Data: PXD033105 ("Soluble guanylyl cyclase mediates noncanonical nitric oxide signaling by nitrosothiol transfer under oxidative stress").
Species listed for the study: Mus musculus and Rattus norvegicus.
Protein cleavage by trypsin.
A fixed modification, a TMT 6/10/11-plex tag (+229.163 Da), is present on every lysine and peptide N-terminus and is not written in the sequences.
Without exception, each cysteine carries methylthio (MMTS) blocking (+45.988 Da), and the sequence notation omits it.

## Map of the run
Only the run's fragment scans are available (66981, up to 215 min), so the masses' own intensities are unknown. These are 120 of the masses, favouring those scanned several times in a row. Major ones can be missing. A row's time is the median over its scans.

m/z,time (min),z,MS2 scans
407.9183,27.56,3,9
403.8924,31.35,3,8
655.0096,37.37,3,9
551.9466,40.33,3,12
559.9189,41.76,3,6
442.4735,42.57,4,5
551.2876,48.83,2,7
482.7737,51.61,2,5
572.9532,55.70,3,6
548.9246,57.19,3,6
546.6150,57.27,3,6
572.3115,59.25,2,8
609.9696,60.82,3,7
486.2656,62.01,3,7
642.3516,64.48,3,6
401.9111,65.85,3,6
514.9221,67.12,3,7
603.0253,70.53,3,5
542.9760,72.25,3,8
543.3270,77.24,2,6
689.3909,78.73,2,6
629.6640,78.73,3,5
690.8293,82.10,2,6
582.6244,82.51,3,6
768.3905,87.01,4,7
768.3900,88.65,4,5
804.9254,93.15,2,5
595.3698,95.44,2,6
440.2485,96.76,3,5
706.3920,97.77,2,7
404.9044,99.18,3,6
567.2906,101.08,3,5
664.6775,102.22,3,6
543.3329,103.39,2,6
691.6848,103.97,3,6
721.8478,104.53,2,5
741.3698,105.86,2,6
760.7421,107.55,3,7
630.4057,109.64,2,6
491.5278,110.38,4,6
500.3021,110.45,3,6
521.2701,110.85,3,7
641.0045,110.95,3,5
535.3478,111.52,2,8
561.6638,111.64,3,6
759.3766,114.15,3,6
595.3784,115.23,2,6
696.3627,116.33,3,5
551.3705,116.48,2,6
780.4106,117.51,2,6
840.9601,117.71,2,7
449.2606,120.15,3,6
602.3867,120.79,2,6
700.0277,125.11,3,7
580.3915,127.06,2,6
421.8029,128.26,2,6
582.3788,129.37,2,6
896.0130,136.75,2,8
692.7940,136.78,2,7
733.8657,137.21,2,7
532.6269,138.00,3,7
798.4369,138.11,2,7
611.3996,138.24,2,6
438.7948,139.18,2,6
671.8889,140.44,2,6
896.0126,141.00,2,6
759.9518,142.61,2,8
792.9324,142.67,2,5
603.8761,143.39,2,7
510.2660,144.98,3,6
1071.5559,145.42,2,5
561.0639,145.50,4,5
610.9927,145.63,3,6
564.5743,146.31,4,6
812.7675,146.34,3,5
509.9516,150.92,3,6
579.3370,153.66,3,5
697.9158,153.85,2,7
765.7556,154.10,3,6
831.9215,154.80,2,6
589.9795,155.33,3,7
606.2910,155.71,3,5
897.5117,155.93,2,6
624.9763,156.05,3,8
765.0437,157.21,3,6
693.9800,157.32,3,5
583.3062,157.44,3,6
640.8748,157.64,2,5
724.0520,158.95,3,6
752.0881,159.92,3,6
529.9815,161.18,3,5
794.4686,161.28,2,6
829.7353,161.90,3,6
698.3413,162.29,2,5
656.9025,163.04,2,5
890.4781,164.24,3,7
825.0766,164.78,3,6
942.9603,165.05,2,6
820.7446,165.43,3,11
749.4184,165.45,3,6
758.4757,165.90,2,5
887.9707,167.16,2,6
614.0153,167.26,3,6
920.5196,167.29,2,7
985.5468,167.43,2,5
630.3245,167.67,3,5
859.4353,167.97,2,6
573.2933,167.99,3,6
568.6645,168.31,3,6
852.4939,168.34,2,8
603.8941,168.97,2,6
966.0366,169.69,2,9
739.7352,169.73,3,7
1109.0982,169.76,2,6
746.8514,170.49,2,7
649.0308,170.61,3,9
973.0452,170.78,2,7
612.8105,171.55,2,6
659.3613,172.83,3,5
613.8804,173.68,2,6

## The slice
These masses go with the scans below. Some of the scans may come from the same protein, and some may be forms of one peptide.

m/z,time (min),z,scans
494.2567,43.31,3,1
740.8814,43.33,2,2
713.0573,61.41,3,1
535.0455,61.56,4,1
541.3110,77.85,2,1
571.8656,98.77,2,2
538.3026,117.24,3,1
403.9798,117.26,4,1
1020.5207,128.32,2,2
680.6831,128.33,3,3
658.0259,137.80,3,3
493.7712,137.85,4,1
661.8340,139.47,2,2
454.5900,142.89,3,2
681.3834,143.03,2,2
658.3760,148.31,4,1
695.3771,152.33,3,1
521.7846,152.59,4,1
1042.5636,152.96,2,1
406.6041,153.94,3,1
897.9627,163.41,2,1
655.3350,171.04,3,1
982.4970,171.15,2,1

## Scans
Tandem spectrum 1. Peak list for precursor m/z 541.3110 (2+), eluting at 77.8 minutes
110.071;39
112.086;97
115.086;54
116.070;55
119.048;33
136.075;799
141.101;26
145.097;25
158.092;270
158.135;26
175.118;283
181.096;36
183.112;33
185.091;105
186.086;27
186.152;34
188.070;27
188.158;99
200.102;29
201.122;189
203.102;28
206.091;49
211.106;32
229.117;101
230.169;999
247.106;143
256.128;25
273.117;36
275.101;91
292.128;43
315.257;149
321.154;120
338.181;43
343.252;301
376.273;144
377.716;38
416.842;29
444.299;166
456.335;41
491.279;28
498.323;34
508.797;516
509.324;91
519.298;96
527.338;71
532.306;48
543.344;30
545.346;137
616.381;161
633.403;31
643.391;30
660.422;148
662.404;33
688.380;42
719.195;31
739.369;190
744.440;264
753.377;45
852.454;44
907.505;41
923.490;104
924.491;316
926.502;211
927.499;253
Fragment annotation: intact tag 230.169 | Imm-Y 136.075 | b1 343.252 | y1 175.118 | y1-NH3 158.092 | b5 744.440 | y6 739.369 | b2 444.299 | b4 616.381 | a1 315.257 | b3 545.346 | y2-NH3 321.154 | Imm-R-NH3 112.086 | b3-H2O 527.338 | precursor-H2O++ 532.306 | y2 338.181 | b6 907.505
Call: LTTAQYR (99%)

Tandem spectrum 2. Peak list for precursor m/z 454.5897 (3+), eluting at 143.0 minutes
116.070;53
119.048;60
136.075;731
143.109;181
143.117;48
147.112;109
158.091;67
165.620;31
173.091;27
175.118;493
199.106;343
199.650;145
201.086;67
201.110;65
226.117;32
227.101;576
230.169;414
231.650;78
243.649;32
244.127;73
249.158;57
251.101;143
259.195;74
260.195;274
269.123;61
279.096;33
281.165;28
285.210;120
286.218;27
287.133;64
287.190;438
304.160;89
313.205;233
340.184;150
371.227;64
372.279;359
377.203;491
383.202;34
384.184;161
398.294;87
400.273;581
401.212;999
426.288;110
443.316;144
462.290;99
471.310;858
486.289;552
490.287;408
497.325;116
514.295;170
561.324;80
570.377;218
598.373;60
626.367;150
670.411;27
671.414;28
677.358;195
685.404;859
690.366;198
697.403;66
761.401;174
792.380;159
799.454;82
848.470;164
Fragment annotation: y3 401.212 | b5 685.404 | b3 471.310 | Imm-Y 136.075 | b2 400.273 | PE internal 227.101 | y1 175.118 | b1 287.190 | intact tag 230.169 | a2 372.279 | PE-CO internal 199.106 | b4 570.377 | y5 677.358 | y4 514.295 | b6 848.470 | y3-NH3 384.184 | y6 792.380 | LPE internal 340.184 | a3 443.316 | DY-CO internal 251.101 | y2 304.160 | a1 259.195 | y1-NH3 158.091 | y3++ 201.110 | y2-NH3 287.133 | y3-H2O 383.202 | DY internal 279.096
Call: GIAVDYLPER (99%)

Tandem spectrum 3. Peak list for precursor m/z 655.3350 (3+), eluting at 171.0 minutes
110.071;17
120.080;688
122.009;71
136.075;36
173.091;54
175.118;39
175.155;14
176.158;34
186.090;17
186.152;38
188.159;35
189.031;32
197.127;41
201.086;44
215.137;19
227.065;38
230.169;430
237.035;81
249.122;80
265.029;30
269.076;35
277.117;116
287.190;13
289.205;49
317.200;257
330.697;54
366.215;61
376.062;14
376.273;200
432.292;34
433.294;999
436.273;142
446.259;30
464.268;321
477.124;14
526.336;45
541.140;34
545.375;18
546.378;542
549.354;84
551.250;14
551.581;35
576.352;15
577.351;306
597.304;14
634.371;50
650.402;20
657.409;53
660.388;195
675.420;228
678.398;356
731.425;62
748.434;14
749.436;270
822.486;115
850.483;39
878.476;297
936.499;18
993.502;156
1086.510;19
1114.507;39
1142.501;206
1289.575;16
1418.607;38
Fragment annotation: y2 433.294 | Imm-F 120.080 | y3 546.378 | intact tag 230.169 | b4 678.398 | b2 464.268 | b3 577.351 | b6 878.476 | b5 749.436 | b1 317.200 | y4 675.420 | b8 1142.501 | y1 376.273 | b4-H2O 660.388 | b7 993.502 | a2 436.273 | FE internal 277.117 | y5 822.486 | a3 549.354 | DC-CO internal 237.035 | FE-CO internal 249.122 | b5-H2O 731.425 | TA internal 173.091 | y4-H2O 657.409 | a1 289.205 | AE internal 201.086 | LT-H2O internal 197.127 | a8 1114.507 | a6 850.483 | b10 1418.607 | EDCF internal 541.140 | DC internal 265.029 | b2-H2O 446.259 | a4 650.402 | LT internal 215.137 | y7 1086.510 | b9 1289.575
Call: SFLTAEDCFELGK (99%)

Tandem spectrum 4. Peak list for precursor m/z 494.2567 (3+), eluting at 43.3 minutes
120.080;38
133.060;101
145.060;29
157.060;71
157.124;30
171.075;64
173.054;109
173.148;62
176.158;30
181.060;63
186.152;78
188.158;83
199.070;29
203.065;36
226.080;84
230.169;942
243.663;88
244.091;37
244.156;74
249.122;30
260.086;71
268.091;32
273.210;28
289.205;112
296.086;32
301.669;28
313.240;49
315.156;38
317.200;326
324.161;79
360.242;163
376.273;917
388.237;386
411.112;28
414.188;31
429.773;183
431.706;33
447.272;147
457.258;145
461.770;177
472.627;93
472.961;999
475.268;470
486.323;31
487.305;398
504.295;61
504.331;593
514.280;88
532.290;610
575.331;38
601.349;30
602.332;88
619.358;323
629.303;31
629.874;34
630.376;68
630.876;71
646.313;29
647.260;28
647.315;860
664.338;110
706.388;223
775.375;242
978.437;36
Fragment annotation: intact tag 230.169 | y1 376.273 | b5 647.315 | b4 532.290 | y2 504.331 | b3 475.268 | y2-NH3 487.305 | b2 388.237 | b1 317.200 | y3 619.358 | b6 775.375 | y4 706.388 | a2 360.242 | a3 447.272 | b3-H2O 457.258 | a1 289.205 | GD internal 173.054 | y3-NH3 602.332 | b4-H2O 514.280 | y2-NH3++ 244.156 | SGD internal 260.086 | a4 504.295 | DQ internal 244.091 | SD internal 203.065 | y2-H2O 486.323 | b5-H2O 629.303 | y3-H2O 601.349 | SG internal 145.060 | y3-NH3++ 301.669
Call: SASGDQSDQK (99%)

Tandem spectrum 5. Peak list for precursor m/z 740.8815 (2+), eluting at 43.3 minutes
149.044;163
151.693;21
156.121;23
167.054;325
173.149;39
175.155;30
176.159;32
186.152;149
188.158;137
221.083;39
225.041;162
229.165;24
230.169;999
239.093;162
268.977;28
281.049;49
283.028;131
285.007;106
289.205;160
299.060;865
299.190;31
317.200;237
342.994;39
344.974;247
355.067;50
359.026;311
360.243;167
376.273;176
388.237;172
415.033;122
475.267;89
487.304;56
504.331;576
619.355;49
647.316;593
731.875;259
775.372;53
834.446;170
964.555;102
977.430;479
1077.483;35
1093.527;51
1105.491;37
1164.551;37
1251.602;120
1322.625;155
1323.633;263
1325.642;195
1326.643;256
Same neutral mass as scan 4, in a different charge state and at about the same time. The peaks in common include that scan's b1, b2, b3, b5, b6, y1, y2 and y3.
Fragment annotation: intact tag 230.169 | b5 647.316 | y2 504.331 | b8 977.430 | precursor-H2O++ 731.875 | b1 317.200 | y1 376.273 | b2 388.237 | y5 834.446 | a2 360.243 | a1 289.205 | b3 475.267 | y2-NH3 487.304 | b6 775.372 | y8 1093.527 | y3 619.355 | b9 1105.491 | y9 1164.551
Call: SASGDQSDQK (99%)

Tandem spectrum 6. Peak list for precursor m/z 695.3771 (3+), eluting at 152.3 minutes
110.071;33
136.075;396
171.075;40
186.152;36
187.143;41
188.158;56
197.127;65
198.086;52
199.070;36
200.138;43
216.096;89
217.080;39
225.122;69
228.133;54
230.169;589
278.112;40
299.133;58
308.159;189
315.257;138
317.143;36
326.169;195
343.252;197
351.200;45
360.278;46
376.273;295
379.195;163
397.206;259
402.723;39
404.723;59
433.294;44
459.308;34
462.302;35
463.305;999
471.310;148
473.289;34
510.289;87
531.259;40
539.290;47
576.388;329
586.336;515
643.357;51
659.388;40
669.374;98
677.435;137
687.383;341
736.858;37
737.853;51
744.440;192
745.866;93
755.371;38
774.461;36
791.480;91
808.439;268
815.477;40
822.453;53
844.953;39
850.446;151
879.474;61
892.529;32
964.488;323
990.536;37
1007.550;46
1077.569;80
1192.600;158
Fragment annotation: y2 463.305 | intact tag 230.169 | b3 586.336 | Imm-Y 136.075 | b4 687.383 | y3 576.388 | b6 964.488 | y1 376.273 | b1 343.252 | b8 1192.600 | b5 850.446 | b2 471.310 | a1 315.257 | y4 677.435 | b4-H2O 669.374 | y5 791.480 | TN internal 216.096 | b7 1077.569 | TNT-H2O internal 299.133 | NL internal 228.133 | a5 822.453 | TN-H2O internal 198.086 | y7 1007.550 | NL-CO internal 200.138 | YN internal 278.112 | a4 659.388 | DT internal 217.080 | DT-H2O internal 199.070 | TNT internal 317.143 | y6 892.529
Call: LQDTYNLDTNTISK (99%)

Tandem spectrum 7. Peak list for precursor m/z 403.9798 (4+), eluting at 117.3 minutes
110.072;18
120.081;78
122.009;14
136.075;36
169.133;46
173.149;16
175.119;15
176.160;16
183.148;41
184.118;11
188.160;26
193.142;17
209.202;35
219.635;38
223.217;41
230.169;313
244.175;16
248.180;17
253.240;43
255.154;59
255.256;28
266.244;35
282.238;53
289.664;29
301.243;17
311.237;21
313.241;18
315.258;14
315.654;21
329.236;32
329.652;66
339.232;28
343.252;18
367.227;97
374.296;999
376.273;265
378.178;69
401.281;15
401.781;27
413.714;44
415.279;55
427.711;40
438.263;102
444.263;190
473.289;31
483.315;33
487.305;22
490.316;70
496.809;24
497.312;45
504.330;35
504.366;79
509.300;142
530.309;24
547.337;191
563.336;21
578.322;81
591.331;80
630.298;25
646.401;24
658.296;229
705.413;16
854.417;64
Fragment annotation: intact tag 230.169 | y1 376.273 | b4 658.296 | y3 547.337 | b3 509.300 | b2 438.263 | b1 367.227 | y2 490.316 | b5++ 378.178 | b4++ 329.652 | b6 854.417 | b3++ 255.154 | b6++ 427.711 | b2++ 219.635 | y2-NH3 473.289 | a1 339.232 | a4 630.298 | y4 646.401 | y3-NH3 530.309 | Imm-H 110.072 | b1++ 184.118
Call: HAACPVLVGNK (99%)

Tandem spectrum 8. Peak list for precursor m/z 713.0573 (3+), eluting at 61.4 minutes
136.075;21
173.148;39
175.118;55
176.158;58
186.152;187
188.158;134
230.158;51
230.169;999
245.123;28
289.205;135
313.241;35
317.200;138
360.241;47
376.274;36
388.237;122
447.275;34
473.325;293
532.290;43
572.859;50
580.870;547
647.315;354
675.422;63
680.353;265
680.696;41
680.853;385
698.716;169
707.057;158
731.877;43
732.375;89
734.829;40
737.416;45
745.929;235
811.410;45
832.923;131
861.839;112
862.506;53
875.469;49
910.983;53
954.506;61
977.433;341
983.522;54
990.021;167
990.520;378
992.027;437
Relative to scan 5, the neutral mass is about 656.40 Da heavier. Recurring here: that scan's b1, b2, b5, b8 and y1.
Fragment annotation: intact tag 230.169 | y6++ 580.870 | b5 647.315 | b8 977.433 | y2 473.325 | y9++ 745.929 | precursor-H2O+++ 707.057 | b1 317.200 | a1 289.205 | b12++ 832.923 | b2 388.237 | y4 675.422 | y13++ 910.983 | y12++ 875.469 | a2 360.241 | y9-NH3++ 737.416 | b4 532.290 | b10++ 731.877 | y1 376.274 | a3 447.275
Call: SASGDQSDQKTTPK (99%)

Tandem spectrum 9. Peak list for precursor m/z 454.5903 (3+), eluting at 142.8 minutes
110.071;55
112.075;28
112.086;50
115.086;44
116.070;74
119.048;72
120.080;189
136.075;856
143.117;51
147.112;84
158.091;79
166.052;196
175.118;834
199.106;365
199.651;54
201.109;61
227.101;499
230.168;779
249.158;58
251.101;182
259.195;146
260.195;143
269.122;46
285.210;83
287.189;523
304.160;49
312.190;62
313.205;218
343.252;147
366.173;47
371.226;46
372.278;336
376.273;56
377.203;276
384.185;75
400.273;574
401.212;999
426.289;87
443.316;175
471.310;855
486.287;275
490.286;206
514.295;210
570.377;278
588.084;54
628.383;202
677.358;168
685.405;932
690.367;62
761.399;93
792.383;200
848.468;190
The same precursor as scan 2 and at about the same time. Recurring here: scan 2's b6, y1, y2, y3, y3++, y4, y5 and y6.
Fragment annotation: y3 401.212 | b5 685.405 | Imm-Y 136.075 | b3 471.310 | y1 175.118 | intact tag 230.168 | b2 400.273 | b1 287.189 | PE internal 227.101 | PE-CO internal 199.106 | a2 372.278 | b4 570.377 | y4 514.295 | y6 792.383 | b6 848.468 | a3 443.316 | y5 677.358 | a1 259.195 | y1-NH3 158.091 | y3-NH3 384.185 | y3++ 201.109 | Imm-R-NH3 112.086 | y2 304.160
Call: GIAVDYLPER (99%)

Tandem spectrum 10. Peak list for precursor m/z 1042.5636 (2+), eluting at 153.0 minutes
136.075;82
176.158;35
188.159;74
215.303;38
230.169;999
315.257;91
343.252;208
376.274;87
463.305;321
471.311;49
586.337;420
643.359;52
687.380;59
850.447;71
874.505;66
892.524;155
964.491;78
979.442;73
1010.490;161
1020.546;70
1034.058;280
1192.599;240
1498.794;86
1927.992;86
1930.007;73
Same neutral mass as scan 6, in a different charge state. Shared peaks include scan 6's b3, b4, b5, b6, b8, y1, y2 and y6.
Fragment annotation: intact tag 230.169 | b3 586.337 | y2 463.305 | precursor-NH3++ 1034.058 | b8 1192.599 | b1 343.252 | y6 892.524 | a1 315.257 | y1 376.274 | y11 1498.794 | Imm-Y 136.075 | b6 964.491 | b5 850.447 | b4 687.380 | b2 471.311
Call: LQDTYNLDTNTISK (99%)

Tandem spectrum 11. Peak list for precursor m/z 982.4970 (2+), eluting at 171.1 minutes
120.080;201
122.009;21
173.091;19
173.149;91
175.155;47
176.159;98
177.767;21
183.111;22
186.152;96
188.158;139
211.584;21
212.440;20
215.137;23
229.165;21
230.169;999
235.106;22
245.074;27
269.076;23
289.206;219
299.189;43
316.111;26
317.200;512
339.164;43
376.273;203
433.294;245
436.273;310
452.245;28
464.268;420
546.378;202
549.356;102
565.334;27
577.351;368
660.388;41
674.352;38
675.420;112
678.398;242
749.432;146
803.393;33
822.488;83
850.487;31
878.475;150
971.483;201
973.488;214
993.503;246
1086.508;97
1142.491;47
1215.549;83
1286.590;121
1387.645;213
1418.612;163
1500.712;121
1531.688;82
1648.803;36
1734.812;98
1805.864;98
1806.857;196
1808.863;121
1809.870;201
Same neutral mass as scan 3, in a different charge state and at about the same time. The peaks in common include that scan's b8, b10, y1, y2, y3, y4, y5 and y7.
Fragment annotation: intact tag 230.169 | b1 317.200 | b2 464.268 | b3 577.351 | a2 436.273 | b7 993.503 | y2 433.294 | b4 678.398 | a1 289.206 | precursor-H2O++ 973.488 | y10 1387.645 | y1 376.273 | y3 546.378 | Imm-F 120.080 | y6 971.483 | b10 1418.612 | b6 878.475 | b5 749.432 | y11 1500.712 | y9 1286.590 | y4 675.420 | a3 549.356 | y7 1086.508 | y8 1215.549 | y5 822.488 | b11 1531.688 | b8 1142.491 | b4-H2O 660.388 | a6 850.487 | ED internal 245.074 | AED internal 316.111 | LT internal 215.137 | TA internal 173.091
Call: SFLTAEDCFELGK (99%)

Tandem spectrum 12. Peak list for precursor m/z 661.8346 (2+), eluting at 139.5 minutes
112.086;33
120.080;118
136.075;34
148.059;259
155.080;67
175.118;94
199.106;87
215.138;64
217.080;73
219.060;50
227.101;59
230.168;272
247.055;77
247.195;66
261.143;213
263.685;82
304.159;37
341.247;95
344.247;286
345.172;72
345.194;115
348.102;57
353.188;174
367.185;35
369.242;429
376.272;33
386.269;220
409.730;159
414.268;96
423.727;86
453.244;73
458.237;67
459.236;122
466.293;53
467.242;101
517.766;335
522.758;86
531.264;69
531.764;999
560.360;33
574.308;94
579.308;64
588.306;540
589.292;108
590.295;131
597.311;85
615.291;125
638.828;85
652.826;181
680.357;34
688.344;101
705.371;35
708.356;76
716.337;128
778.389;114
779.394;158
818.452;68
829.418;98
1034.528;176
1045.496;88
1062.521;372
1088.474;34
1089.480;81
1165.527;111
Fragment annotation: b7++ 531.764 | b8++ 588.306 | b7 1062.521 | intact tag 230.168 | y1 148.059 | b1 386.269 | y2 261.143 | precursor-H2O++ 652.826 | a7 1034.528 | y5 590.295 | b4-NH3 716.337 | b3-NH3 615.291 | b6++ 467.242 | b5-NH3 829.418 | b7-NH3 1045.496 | b7-H2O++ 522.758 | b5++ 423.727 | PC internal 247.055 | SE internal 217.080 | b6-H2O++ 458.237 | TL internal 215.138 | PCT internal 348.102 | b2-NH3 466.293 | PC-CO internal 219.060 | b4++ 367.185 | Imm-R-NH3 112.086
Call: RPCTLSELE (99%)

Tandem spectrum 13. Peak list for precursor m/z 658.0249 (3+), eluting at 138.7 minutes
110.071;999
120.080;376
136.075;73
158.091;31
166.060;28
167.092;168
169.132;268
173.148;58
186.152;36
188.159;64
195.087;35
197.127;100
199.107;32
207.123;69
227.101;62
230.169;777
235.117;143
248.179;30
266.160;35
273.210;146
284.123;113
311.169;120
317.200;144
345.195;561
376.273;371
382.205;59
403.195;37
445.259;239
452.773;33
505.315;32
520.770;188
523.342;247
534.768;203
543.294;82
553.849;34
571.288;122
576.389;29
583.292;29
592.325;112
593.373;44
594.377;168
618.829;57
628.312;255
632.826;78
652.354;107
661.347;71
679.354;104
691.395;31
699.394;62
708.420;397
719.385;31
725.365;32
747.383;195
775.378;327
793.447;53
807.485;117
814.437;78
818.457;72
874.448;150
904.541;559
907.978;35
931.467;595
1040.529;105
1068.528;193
Fragment annotation: Imm-H 110.071 | intact tag 230.169 | b7 931.467 | b1 345.195 | y6 904.541 | y4 708.420 | Imm-F 120.080 | y1 376.273 | b5 775.378 | PV-CO internal 169.132 | b4 628.312 | y2 523.342 | b8++ 534.768 | a5 747.383 | b8 1068.528 | y3 594.377 | GH-CO internal 167.092 | b6 874.448 | a1 317.200 | HP internal 235.117 | b3 571.288 | PVN internal 311.169 | y5 807.485 | PEG internal 284.123 | precursor-NH3+++ 652.354 | a8 1040.529 | PV internal 197.127 | a3 543.294 | y13++ 814.437 | b10++ 632.826 | HP-CO internal 207.123 | PE internal 227.101 | PVNA internal 382.205 | GH internal 195.087 | y6++ 452.773 | b12++ 725.365 | PE-CO internal 199.107 | y4-NH3 691.395 | b9++ 583.292
Call: DPEGFVGHPVNAFK (99%)

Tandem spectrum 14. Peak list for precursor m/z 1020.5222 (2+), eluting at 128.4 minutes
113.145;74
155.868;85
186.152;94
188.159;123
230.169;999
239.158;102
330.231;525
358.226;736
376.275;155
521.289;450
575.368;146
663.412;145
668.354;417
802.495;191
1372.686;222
Fragment annotation: intact tag 230.169 | b1 358.226 | a1 330.231 | b2 521.289 | b3 668.354 | y11 1372.686 | y6 802.495 | y1 376.275 | y4 575.368
Call: QYFPNDEDQVGAAK (90%)

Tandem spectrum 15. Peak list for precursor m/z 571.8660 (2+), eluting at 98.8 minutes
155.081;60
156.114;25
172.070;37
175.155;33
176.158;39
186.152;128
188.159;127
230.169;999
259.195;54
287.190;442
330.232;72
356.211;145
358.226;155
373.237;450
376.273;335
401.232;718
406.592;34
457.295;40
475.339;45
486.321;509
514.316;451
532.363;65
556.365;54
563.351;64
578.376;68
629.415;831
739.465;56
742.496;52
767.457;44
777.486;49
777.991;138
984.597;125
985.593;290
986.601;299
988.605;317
Fragment annotation: intact tag 230.169 | y4 629.415 | b2 401.232 | a3 486.321 | b3 514.316 | a2 373.237 | b1 287.190 | y1 376.273 | y3 532.363 | precursor-NH3++ 563.351 | PG internal 155.081 | a6 739.465 | a1 259.195 | y5 742.496 | y2 475.339 | b6 767.457
Call: GNLPGVK (99%)

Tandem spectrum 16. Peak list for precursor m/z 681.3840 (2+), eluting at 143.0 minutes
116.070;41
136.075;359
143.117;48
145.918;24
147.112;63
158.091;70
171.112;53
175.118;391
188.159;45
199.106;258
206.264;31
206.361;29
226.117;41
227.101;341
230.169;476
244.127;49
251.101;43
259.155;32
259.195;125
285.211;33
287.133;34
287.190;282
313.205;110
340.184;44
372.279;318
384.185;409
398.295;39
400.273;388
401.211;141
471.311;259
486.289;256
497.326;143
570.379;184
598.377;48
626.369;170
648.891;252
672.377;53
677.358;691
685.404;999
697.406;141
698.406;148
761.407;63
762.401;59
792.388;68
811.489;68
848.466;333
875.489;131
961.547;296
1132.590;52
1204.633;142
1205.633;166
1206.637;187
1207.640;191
The same neutral mass as scan 9, at another charge and at about the same time. The peaks in common include scan 9's b3, b4, b5, b6, y1, y3, y5 and y6.
Fragment annotation: b5 685.404 | y5 677.358 | intact tag 230.169 | y3-NH3 384.185 | y1 175.118 | b2 400.273 | Imm-Y 136.075 | PE internal 227.101 | b6 848.466 | a2 372.279 | b7 961.547 | b1 287.190 | b3 471.311 | PE-CO internal 199.106 | b4 570.379 | y3 401.211 | a1 259.195 | y1-NH3 158.091 | y6 792.388 | precursor-H2O++ 672.377 | AV internal 171.112 | AV-CO internal 143.117 | LPE internal 340.184 | y2-NH3 287.133
Call: GIAVDYLPER (99%)

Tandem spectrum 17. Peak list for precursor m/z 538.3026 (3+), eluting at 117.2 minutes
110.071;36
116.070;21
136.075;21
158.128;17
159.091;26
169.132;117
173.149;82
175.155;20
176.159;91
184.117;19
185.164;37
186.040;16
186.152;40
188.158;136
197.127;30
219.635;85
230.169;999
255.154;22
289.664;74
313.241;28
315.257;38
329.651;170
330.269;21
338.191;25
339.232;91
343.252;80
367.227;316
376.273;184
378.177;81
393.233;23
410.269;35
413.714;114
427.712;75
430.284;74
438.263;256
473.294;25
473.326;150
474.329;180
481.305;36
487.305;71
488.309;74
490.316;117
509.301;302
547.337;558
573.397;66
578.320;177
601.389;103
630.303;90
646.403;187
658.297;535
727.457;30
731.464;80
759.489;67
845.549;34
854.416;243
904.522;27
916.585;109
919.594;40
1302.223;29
Same neutral mass as scan 7, at another charge and at about the same time. Recurring here: that scan's b4++, b5++, b6, b6++, y1, y2, y3 and y4.
Fragment annotation: intact tag 230.169 | y3 547.337 | b4 658.297 | b1 367.227 | b3 509.301 | b2 438.263 | b6 854.416 | y4 646.403 | y1 376.273 | b4++ 329.651 | PV-CO internal 169.132 | y2 490.316 | a1 339.232 | a4 630.303 | b2++ 219.635 | b5++ 378.177 | b6++ 427.712 | y5 759.489 | a3 481.305 | Imm-H 110.071 | a2 410.269 | PV internal 197.127 | y2-NH3 473.294 | b3++ 255.154 | b1++ 184.117
Call: HAACPVLVGNK (99%)

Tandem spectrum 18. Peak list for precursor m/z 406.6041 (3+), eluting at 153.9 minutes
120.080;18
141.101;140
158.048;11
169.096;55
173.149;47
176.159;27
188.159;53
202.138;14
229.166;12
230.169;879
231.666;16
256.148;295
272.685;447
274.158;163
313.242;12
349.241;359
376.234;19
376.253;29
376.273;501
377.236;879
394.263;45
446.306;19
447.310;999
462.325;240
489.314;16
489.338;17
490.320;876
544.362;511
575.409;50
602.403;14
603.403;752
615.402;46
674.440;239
Fragment annotation: y2 447.310 | b1 377.236 | intact tag 230.169 | b2 490.320 | b3 603.403 | y3 544.362 | y1 376.273 | y3++ 272.685 | a1 349.241 | a2 462.325 | b4 674.440 | AP-CO internal 141.101 | AP internal 169.096 | a3 575.409 | y4 615.402 | Imm-F 120.080
Call: FILAPAK (99%)

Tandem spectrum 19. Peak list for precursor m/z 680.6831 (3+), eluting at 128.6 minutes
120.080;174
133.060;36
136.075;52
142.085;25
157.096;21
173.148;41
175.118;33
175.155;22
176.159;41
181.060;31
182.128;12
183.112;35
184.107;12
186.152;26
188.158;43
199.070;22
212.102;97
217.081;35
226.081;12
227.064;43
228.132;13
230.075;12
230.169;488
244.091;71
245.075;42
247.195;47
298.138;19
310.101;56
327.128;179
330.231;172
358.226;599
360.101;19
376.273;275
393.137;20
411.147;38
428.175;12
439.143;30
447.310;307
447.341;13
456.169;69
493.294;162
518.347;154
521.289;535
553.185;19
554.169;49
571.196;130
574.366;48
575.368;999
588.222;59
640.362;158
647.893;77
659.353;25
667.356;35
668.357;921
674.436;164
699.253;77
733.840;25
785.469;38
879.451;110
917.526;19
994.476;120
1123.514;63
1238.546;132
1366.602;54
Same neutral mass as scan 14, at another charge and at about the same time. Recurring here: scan 14's b1, b2, b3, y1 and y4.
Fragment annotation: y4 575.368 | b3 668.357 | b1 358.226 | b2 521.289 | intact tag 230.169 | y2 447.310 | y1 376.273 | PND internal 327.128 | Imm-F 120.080 | a1 330.231 | y5 674.436 | a2 493.294 | a3 640.362 | y3 518.347 | b8 1238.546 | PNDED internal 571.196 | b6 994.476 | b5 879.451 | PN internal 212.102 | PNDEDQ internal 699.253 | DQ internal 244.091 | PNDE internal 456.169 | b7 1123.514 | b9 1366.602 | Imm-Y 136.075 | DE-H2O internal 227.064 | DE internal 245.075 | y6-NH3 785.469 | DE-CO internal 217.081 | VG internal 157.096 | DED internal 360.101 | y7 917.526 | QV internal 228.132 | ND internal 230.075 | PN-CO internal 184.107
Call: QYFPNDEDQVGAAK (99%)

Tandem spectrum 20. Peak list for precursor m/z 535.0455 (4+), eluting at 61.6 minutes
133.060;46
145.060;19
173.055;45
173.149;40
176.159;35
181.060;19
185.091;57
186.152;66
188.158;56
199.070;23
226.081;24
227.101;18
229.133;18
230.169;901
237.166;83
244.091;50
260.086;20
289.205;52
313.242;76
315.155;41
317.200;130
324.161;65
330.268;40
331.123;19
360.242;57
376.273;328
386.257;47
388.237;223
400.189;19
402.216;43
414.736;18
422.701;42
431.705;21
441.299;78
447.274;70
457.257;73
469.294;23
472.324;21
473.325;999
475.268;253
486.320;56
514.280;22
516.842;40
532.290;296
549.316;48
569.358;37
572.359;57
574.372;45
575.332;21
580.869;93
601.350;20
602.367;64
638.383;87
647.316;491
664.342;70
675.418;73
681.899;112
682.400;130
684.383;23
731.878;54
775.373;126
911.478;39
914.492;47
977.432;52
Same neutral mass as scan 8, in a different charge state and at about the same time. Shared peaks include scan 8's b4, b5, b8, b10++, y1, y2, y4 and y6++.
Fragment annotation: y2 473.325 | intact tag 230.169 | b5 647.316 | y1 376.273 | b4 532.290 | b3 475.268 | b2 388.237 | b1 317.200 | y8++ isotope 682.400 | b6 775.373 | y8++ 681.899 | y6++ 580.869 | y7++ 638.383 | y2++ 237.166 | y4 675.418 | b3-H2O 457.257 | a3 447.274 | a2 360.242 | y6-NH3++ 572.359 | QK internal 486.320 | b10++ 731.878 | a1 289.205 | b8 977.432 | DQ internal 244.091 | GD internal 173.055 | y3 574.372 | y5++ 516.842 | b4-H2O 514.280 | DQK internal 601.350 | SGD internal 260.086 | DQS internal 331.123 | SG internal 145.060
Call: SASGDQSDQKTTPK (99%)

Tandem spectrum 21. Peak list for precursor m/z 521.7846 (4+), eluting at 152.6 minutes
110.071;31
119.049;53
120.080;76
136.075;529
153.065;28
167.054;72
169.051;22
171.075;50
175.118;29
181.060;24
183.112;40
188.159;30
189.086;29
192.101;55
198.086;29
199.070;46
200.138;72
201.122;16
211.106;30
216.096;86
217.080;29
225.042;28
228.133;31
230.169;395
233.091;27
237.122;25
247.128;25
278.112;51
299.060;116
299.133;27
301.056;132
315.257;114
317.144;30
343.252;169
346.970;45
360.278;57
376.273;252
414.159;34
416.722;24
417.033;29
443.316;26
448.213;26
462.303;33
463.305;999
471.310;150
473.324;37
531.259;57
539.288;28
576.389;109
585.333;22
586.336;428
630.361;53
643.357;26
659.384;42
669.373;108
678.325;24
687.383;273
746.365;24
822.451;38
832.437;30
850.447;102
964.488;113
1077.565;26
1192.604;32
The same neutral mass as scan 6, in a different charge state and at about the same time. The peaks in common include scan 6's b4, b5, b6, b7, b8, y1, y2 and y3.
Fragment annotation: y2 463.305 | Imm-Y 136.075 | b3 586.336 | intact tag 230.169 | b4 687.383 | y1 376.273 | b1 343.252 | b2 471.310 | a1 315.257 | b6 964.488 | y3 576.389 | b4-H2O 669.373 | b5 850.447 | TN internal 216.096 | NL-CO internal 200.138 | YN internal 278.112 | DT-H2O internal 199.070 | a4 659.384 | IS-H2O internal 183.112 | a5 822.451 | b8 1192.604 | NL internal 228.133 | TNT internal 317.144 | b5-H2O 832.437 | TN-H2O internal 198.086 | DT internal 217.080 | DT-CO internal 189.086 | TNT-H2O internal 299.133 | b7 1077.565 | a2 443.316 | IS internal 201.122
Call: LQDTYNLDTNTISK (99%)

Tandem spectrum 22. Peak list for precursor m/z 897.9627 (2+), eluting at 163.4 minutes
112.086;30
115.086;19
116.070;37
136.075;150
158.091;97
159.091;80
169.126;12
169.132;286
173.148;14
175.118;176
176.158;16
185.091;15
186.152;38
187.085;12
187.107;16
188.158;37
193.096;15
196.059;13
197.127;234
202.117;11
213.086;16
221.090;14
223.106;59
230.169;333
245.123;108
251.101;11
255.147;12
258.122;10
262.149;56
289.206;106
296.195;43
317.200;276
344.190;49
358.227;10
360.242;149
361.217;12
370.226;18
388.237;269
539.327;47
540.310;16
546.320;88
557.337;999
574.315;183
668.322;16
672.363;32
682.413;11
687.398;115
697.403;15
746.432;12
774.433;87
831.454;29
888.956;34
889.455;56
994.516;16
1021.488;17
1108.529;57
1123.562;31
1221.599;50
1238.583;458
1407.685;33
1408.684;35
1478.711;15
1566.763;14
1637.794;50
Fragment annotation: y5 557.337 | b9 1238.583 | intact tag 230.169 | PV-CO internal 169.132 | b1 317.200 | b2 388.237 | PV internal 197.127 | b3 574.315 | y1 175.118 | Imm-Y 136.075 | a2 360.242 | b4 687.398 | y2-NH3 245.123 | a1 289.206 | y1-NH3 158.091 | a3 546.320 | b5 774.433 | Imm-W 159.091 | y10 1108.529 | y2 262.149 | precursor-H2O++ isotope 889.455 | y11 1221.599 | y3-NH3 344.190 | y5-H2O 539.327 | PVV internal 296.195 | y12 isotope 1408.684 | precursor-H2O++ 888.956 | y12 1407.685 | y6 672.363 | b8 1123.562 | Imm-R-NH3 112.086 | b6 831.454 | b2-H2O 370.226 | y9 1021.488 | VS internal 187.107 | b7 994.516 | DP internal 213.086 | y5-NH3 540.310 | y13 1478.711 | DP-CO internal 185.091 | GY-CO internal 193.096 | GY internal 221.090 | a5 746.432 | y3 361.217 | AW internal 258.122
Call: SAWLSGYEDPVVSR (99%)

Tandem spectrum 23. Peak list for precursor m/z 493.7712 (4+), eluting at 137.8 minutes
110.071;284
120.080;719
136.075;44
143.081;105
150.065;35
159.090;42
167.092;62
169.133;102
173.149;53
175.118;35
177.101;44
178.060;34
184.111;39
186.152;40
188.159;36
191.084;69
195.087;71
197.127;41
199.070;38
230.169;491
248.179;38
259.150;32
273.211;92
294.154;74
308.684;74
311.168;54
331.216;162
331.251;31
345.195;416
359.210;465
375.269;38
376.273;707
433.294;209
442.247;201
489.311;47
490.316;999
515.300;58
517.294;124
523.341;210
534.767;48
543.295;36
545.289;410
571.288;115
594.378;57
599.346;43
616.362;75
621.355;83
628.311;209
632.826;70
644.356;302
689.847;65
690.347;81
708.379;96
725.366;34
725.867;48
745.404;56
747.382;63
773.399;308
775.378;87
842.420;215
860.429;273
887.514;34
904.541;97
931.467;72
The same neutral mass as scan 13, in a different charge state. The peaks in common include scan 13's b7, b8++, b10++, b12++, y1, y2, y3 and y6.
Fragment annotation: Imm-F 120.080 | y1 376.273 | intact tag 230.169 | b1 345.195 | Imm-H 110.071 | y2 523.341 | b4 628.311 | b2 442.247 | b3 571.288 | y6 904.541 | b5 775.378 | b11++ isotope 690.347 | VGH internal 294.154 | b7 931.467 | b10++ 632.826 | b11++ 689.847 | a5 747.382 | y3 594.378 | PVN internal 311.168 | b12++ isotope 725.867 | b8++ 534.767 | y9++ 599.346 | y13+++ 543.295 | y6-NH3 887.514 | b12++ 725.366
Call: DPEGFVGHPVNAFK (99%)

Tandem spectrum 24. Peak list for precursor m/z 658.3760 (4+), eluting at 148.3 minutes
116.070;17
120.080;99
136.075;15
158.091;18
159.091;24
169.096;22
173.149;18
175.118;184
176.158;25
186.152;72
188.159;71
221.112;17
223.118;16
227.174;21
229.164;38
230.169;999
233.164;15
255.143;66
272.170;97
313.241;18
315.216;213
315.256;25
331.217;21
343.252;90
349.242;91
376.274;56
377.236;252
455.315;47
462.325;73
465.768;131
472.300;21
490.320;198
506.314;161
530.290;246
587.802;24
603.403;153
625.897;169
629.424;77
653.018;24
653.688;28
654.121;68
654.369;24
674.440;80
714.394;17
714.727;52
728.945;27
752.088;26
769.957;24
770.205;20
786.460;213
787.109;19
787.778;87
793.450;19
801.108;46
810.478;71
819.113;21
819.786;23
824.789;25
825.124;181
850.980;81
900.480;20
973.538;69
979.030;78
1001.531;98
Relative to scan 18, the neutral mass is about 1412.68 Da heavier. The peaks in common include scan 18's b1, b2, b3 and b4. Shifted by that mass, divided by the ion's charge: scan 18's y3++ to 979.030 (y12++ here).
Fragment annotation: intact tag 230.169 | b1 377.236 | y6++ 530.290 | b10++ 786.460 | y3++ 315.216 | b2 490.320 | y1 175.118 | b3 603.403 | y5++ 465.768 | Imm-F 120.080 | b13++ 1001.531 | y2 272.170 | a1 349.242 | b11++ 850.980 | b4 674.440 | y12++ 979.030 | y3 629.424 | a2 462.325 | precursor-NH3++++ 654.121 | y2-NH3 255.143 | KP internal 455.315 | b9++ 728.945 | y15+++ 752.088 | y7++ 587.802 | Imm-W 159.091 | y12+++ 653.018 | precursor-NH3++++ isotope 654.369 | AP internal 169.096 | IL internal 227.174 | b14+++ 787.109 | y1-NH3 158.091 | y14+++ 714.394
Call: FILAPAKQEDEWDKPR (99%)

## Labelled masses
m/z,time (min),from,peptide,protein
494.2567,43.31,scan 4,SASGDQSDQK,P4ha1
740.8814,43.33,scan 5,SASGDQSDQK,P4ha1
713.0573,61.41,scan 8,SASGDQSDQKTTPK,P4ha1
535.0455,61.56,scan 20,SASGDQSDQKTTPK,P4ha1
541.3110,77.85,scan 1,LTTAQYR,P4ha1
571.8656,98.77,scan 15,GNLPGVK,P4ha1
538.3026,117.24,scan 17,HAACPVLVGNK,P4ha1
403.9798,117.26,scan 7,HAACPVLVGNK,P4ha1
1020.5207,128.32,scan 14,QYFPNDEDQVGAAK,P4ha1
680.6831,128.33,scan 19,QYFPNDEDQVGAAK,P4ha1
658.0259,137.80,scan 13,DPEGFVGHPVNAFK,P4ha1
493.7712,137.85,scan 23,DPEGFVGHPVNAFK,P4ha1
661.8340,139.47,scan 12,RPCTLSELE,P4ha1
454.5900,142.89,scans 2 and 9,GIAVDYLPER,P4ha1
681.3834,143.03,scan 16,GIAVDYLPER,P4ha1
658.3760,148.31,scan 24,FILAPAKQEDEWDKPR,P4ha1
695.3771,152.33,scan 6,LQDTYNLDTNTISK,P4ha1
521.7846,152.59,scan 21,LQDTYNLDTNTISK,P4ha1
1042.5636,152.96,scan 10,LQDTYNLDTNTISK,P4ha1
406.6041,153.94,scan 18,FILAPAK,P4ha1
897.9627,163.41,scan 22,SAWLSGYEDPVVSR,P4ha1
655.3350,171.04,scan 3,SFLTAEDCFELGK,P4ha1
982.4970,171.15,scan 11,SFLTAEDCFELGK,P4ha1

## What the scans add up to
- Scans 1, 2, 3, 4, 5, 6, 7, 8, 9, 10, 11, 12, 13, 14, 15, 16, 17, 18, 19, 20, 21, 22, 23 and 24: 14 peptides of Prolyl 4-hydroxylase subunit alpha-1 (P4ha1, P54001, Rattus norvegicus). These scans cover residues 73-86, 119-132, 137-157, 160-172, 261-274, 277-286, 321-336, 373-379, 383-396, 500-510 and 526-534 of its 534 residues.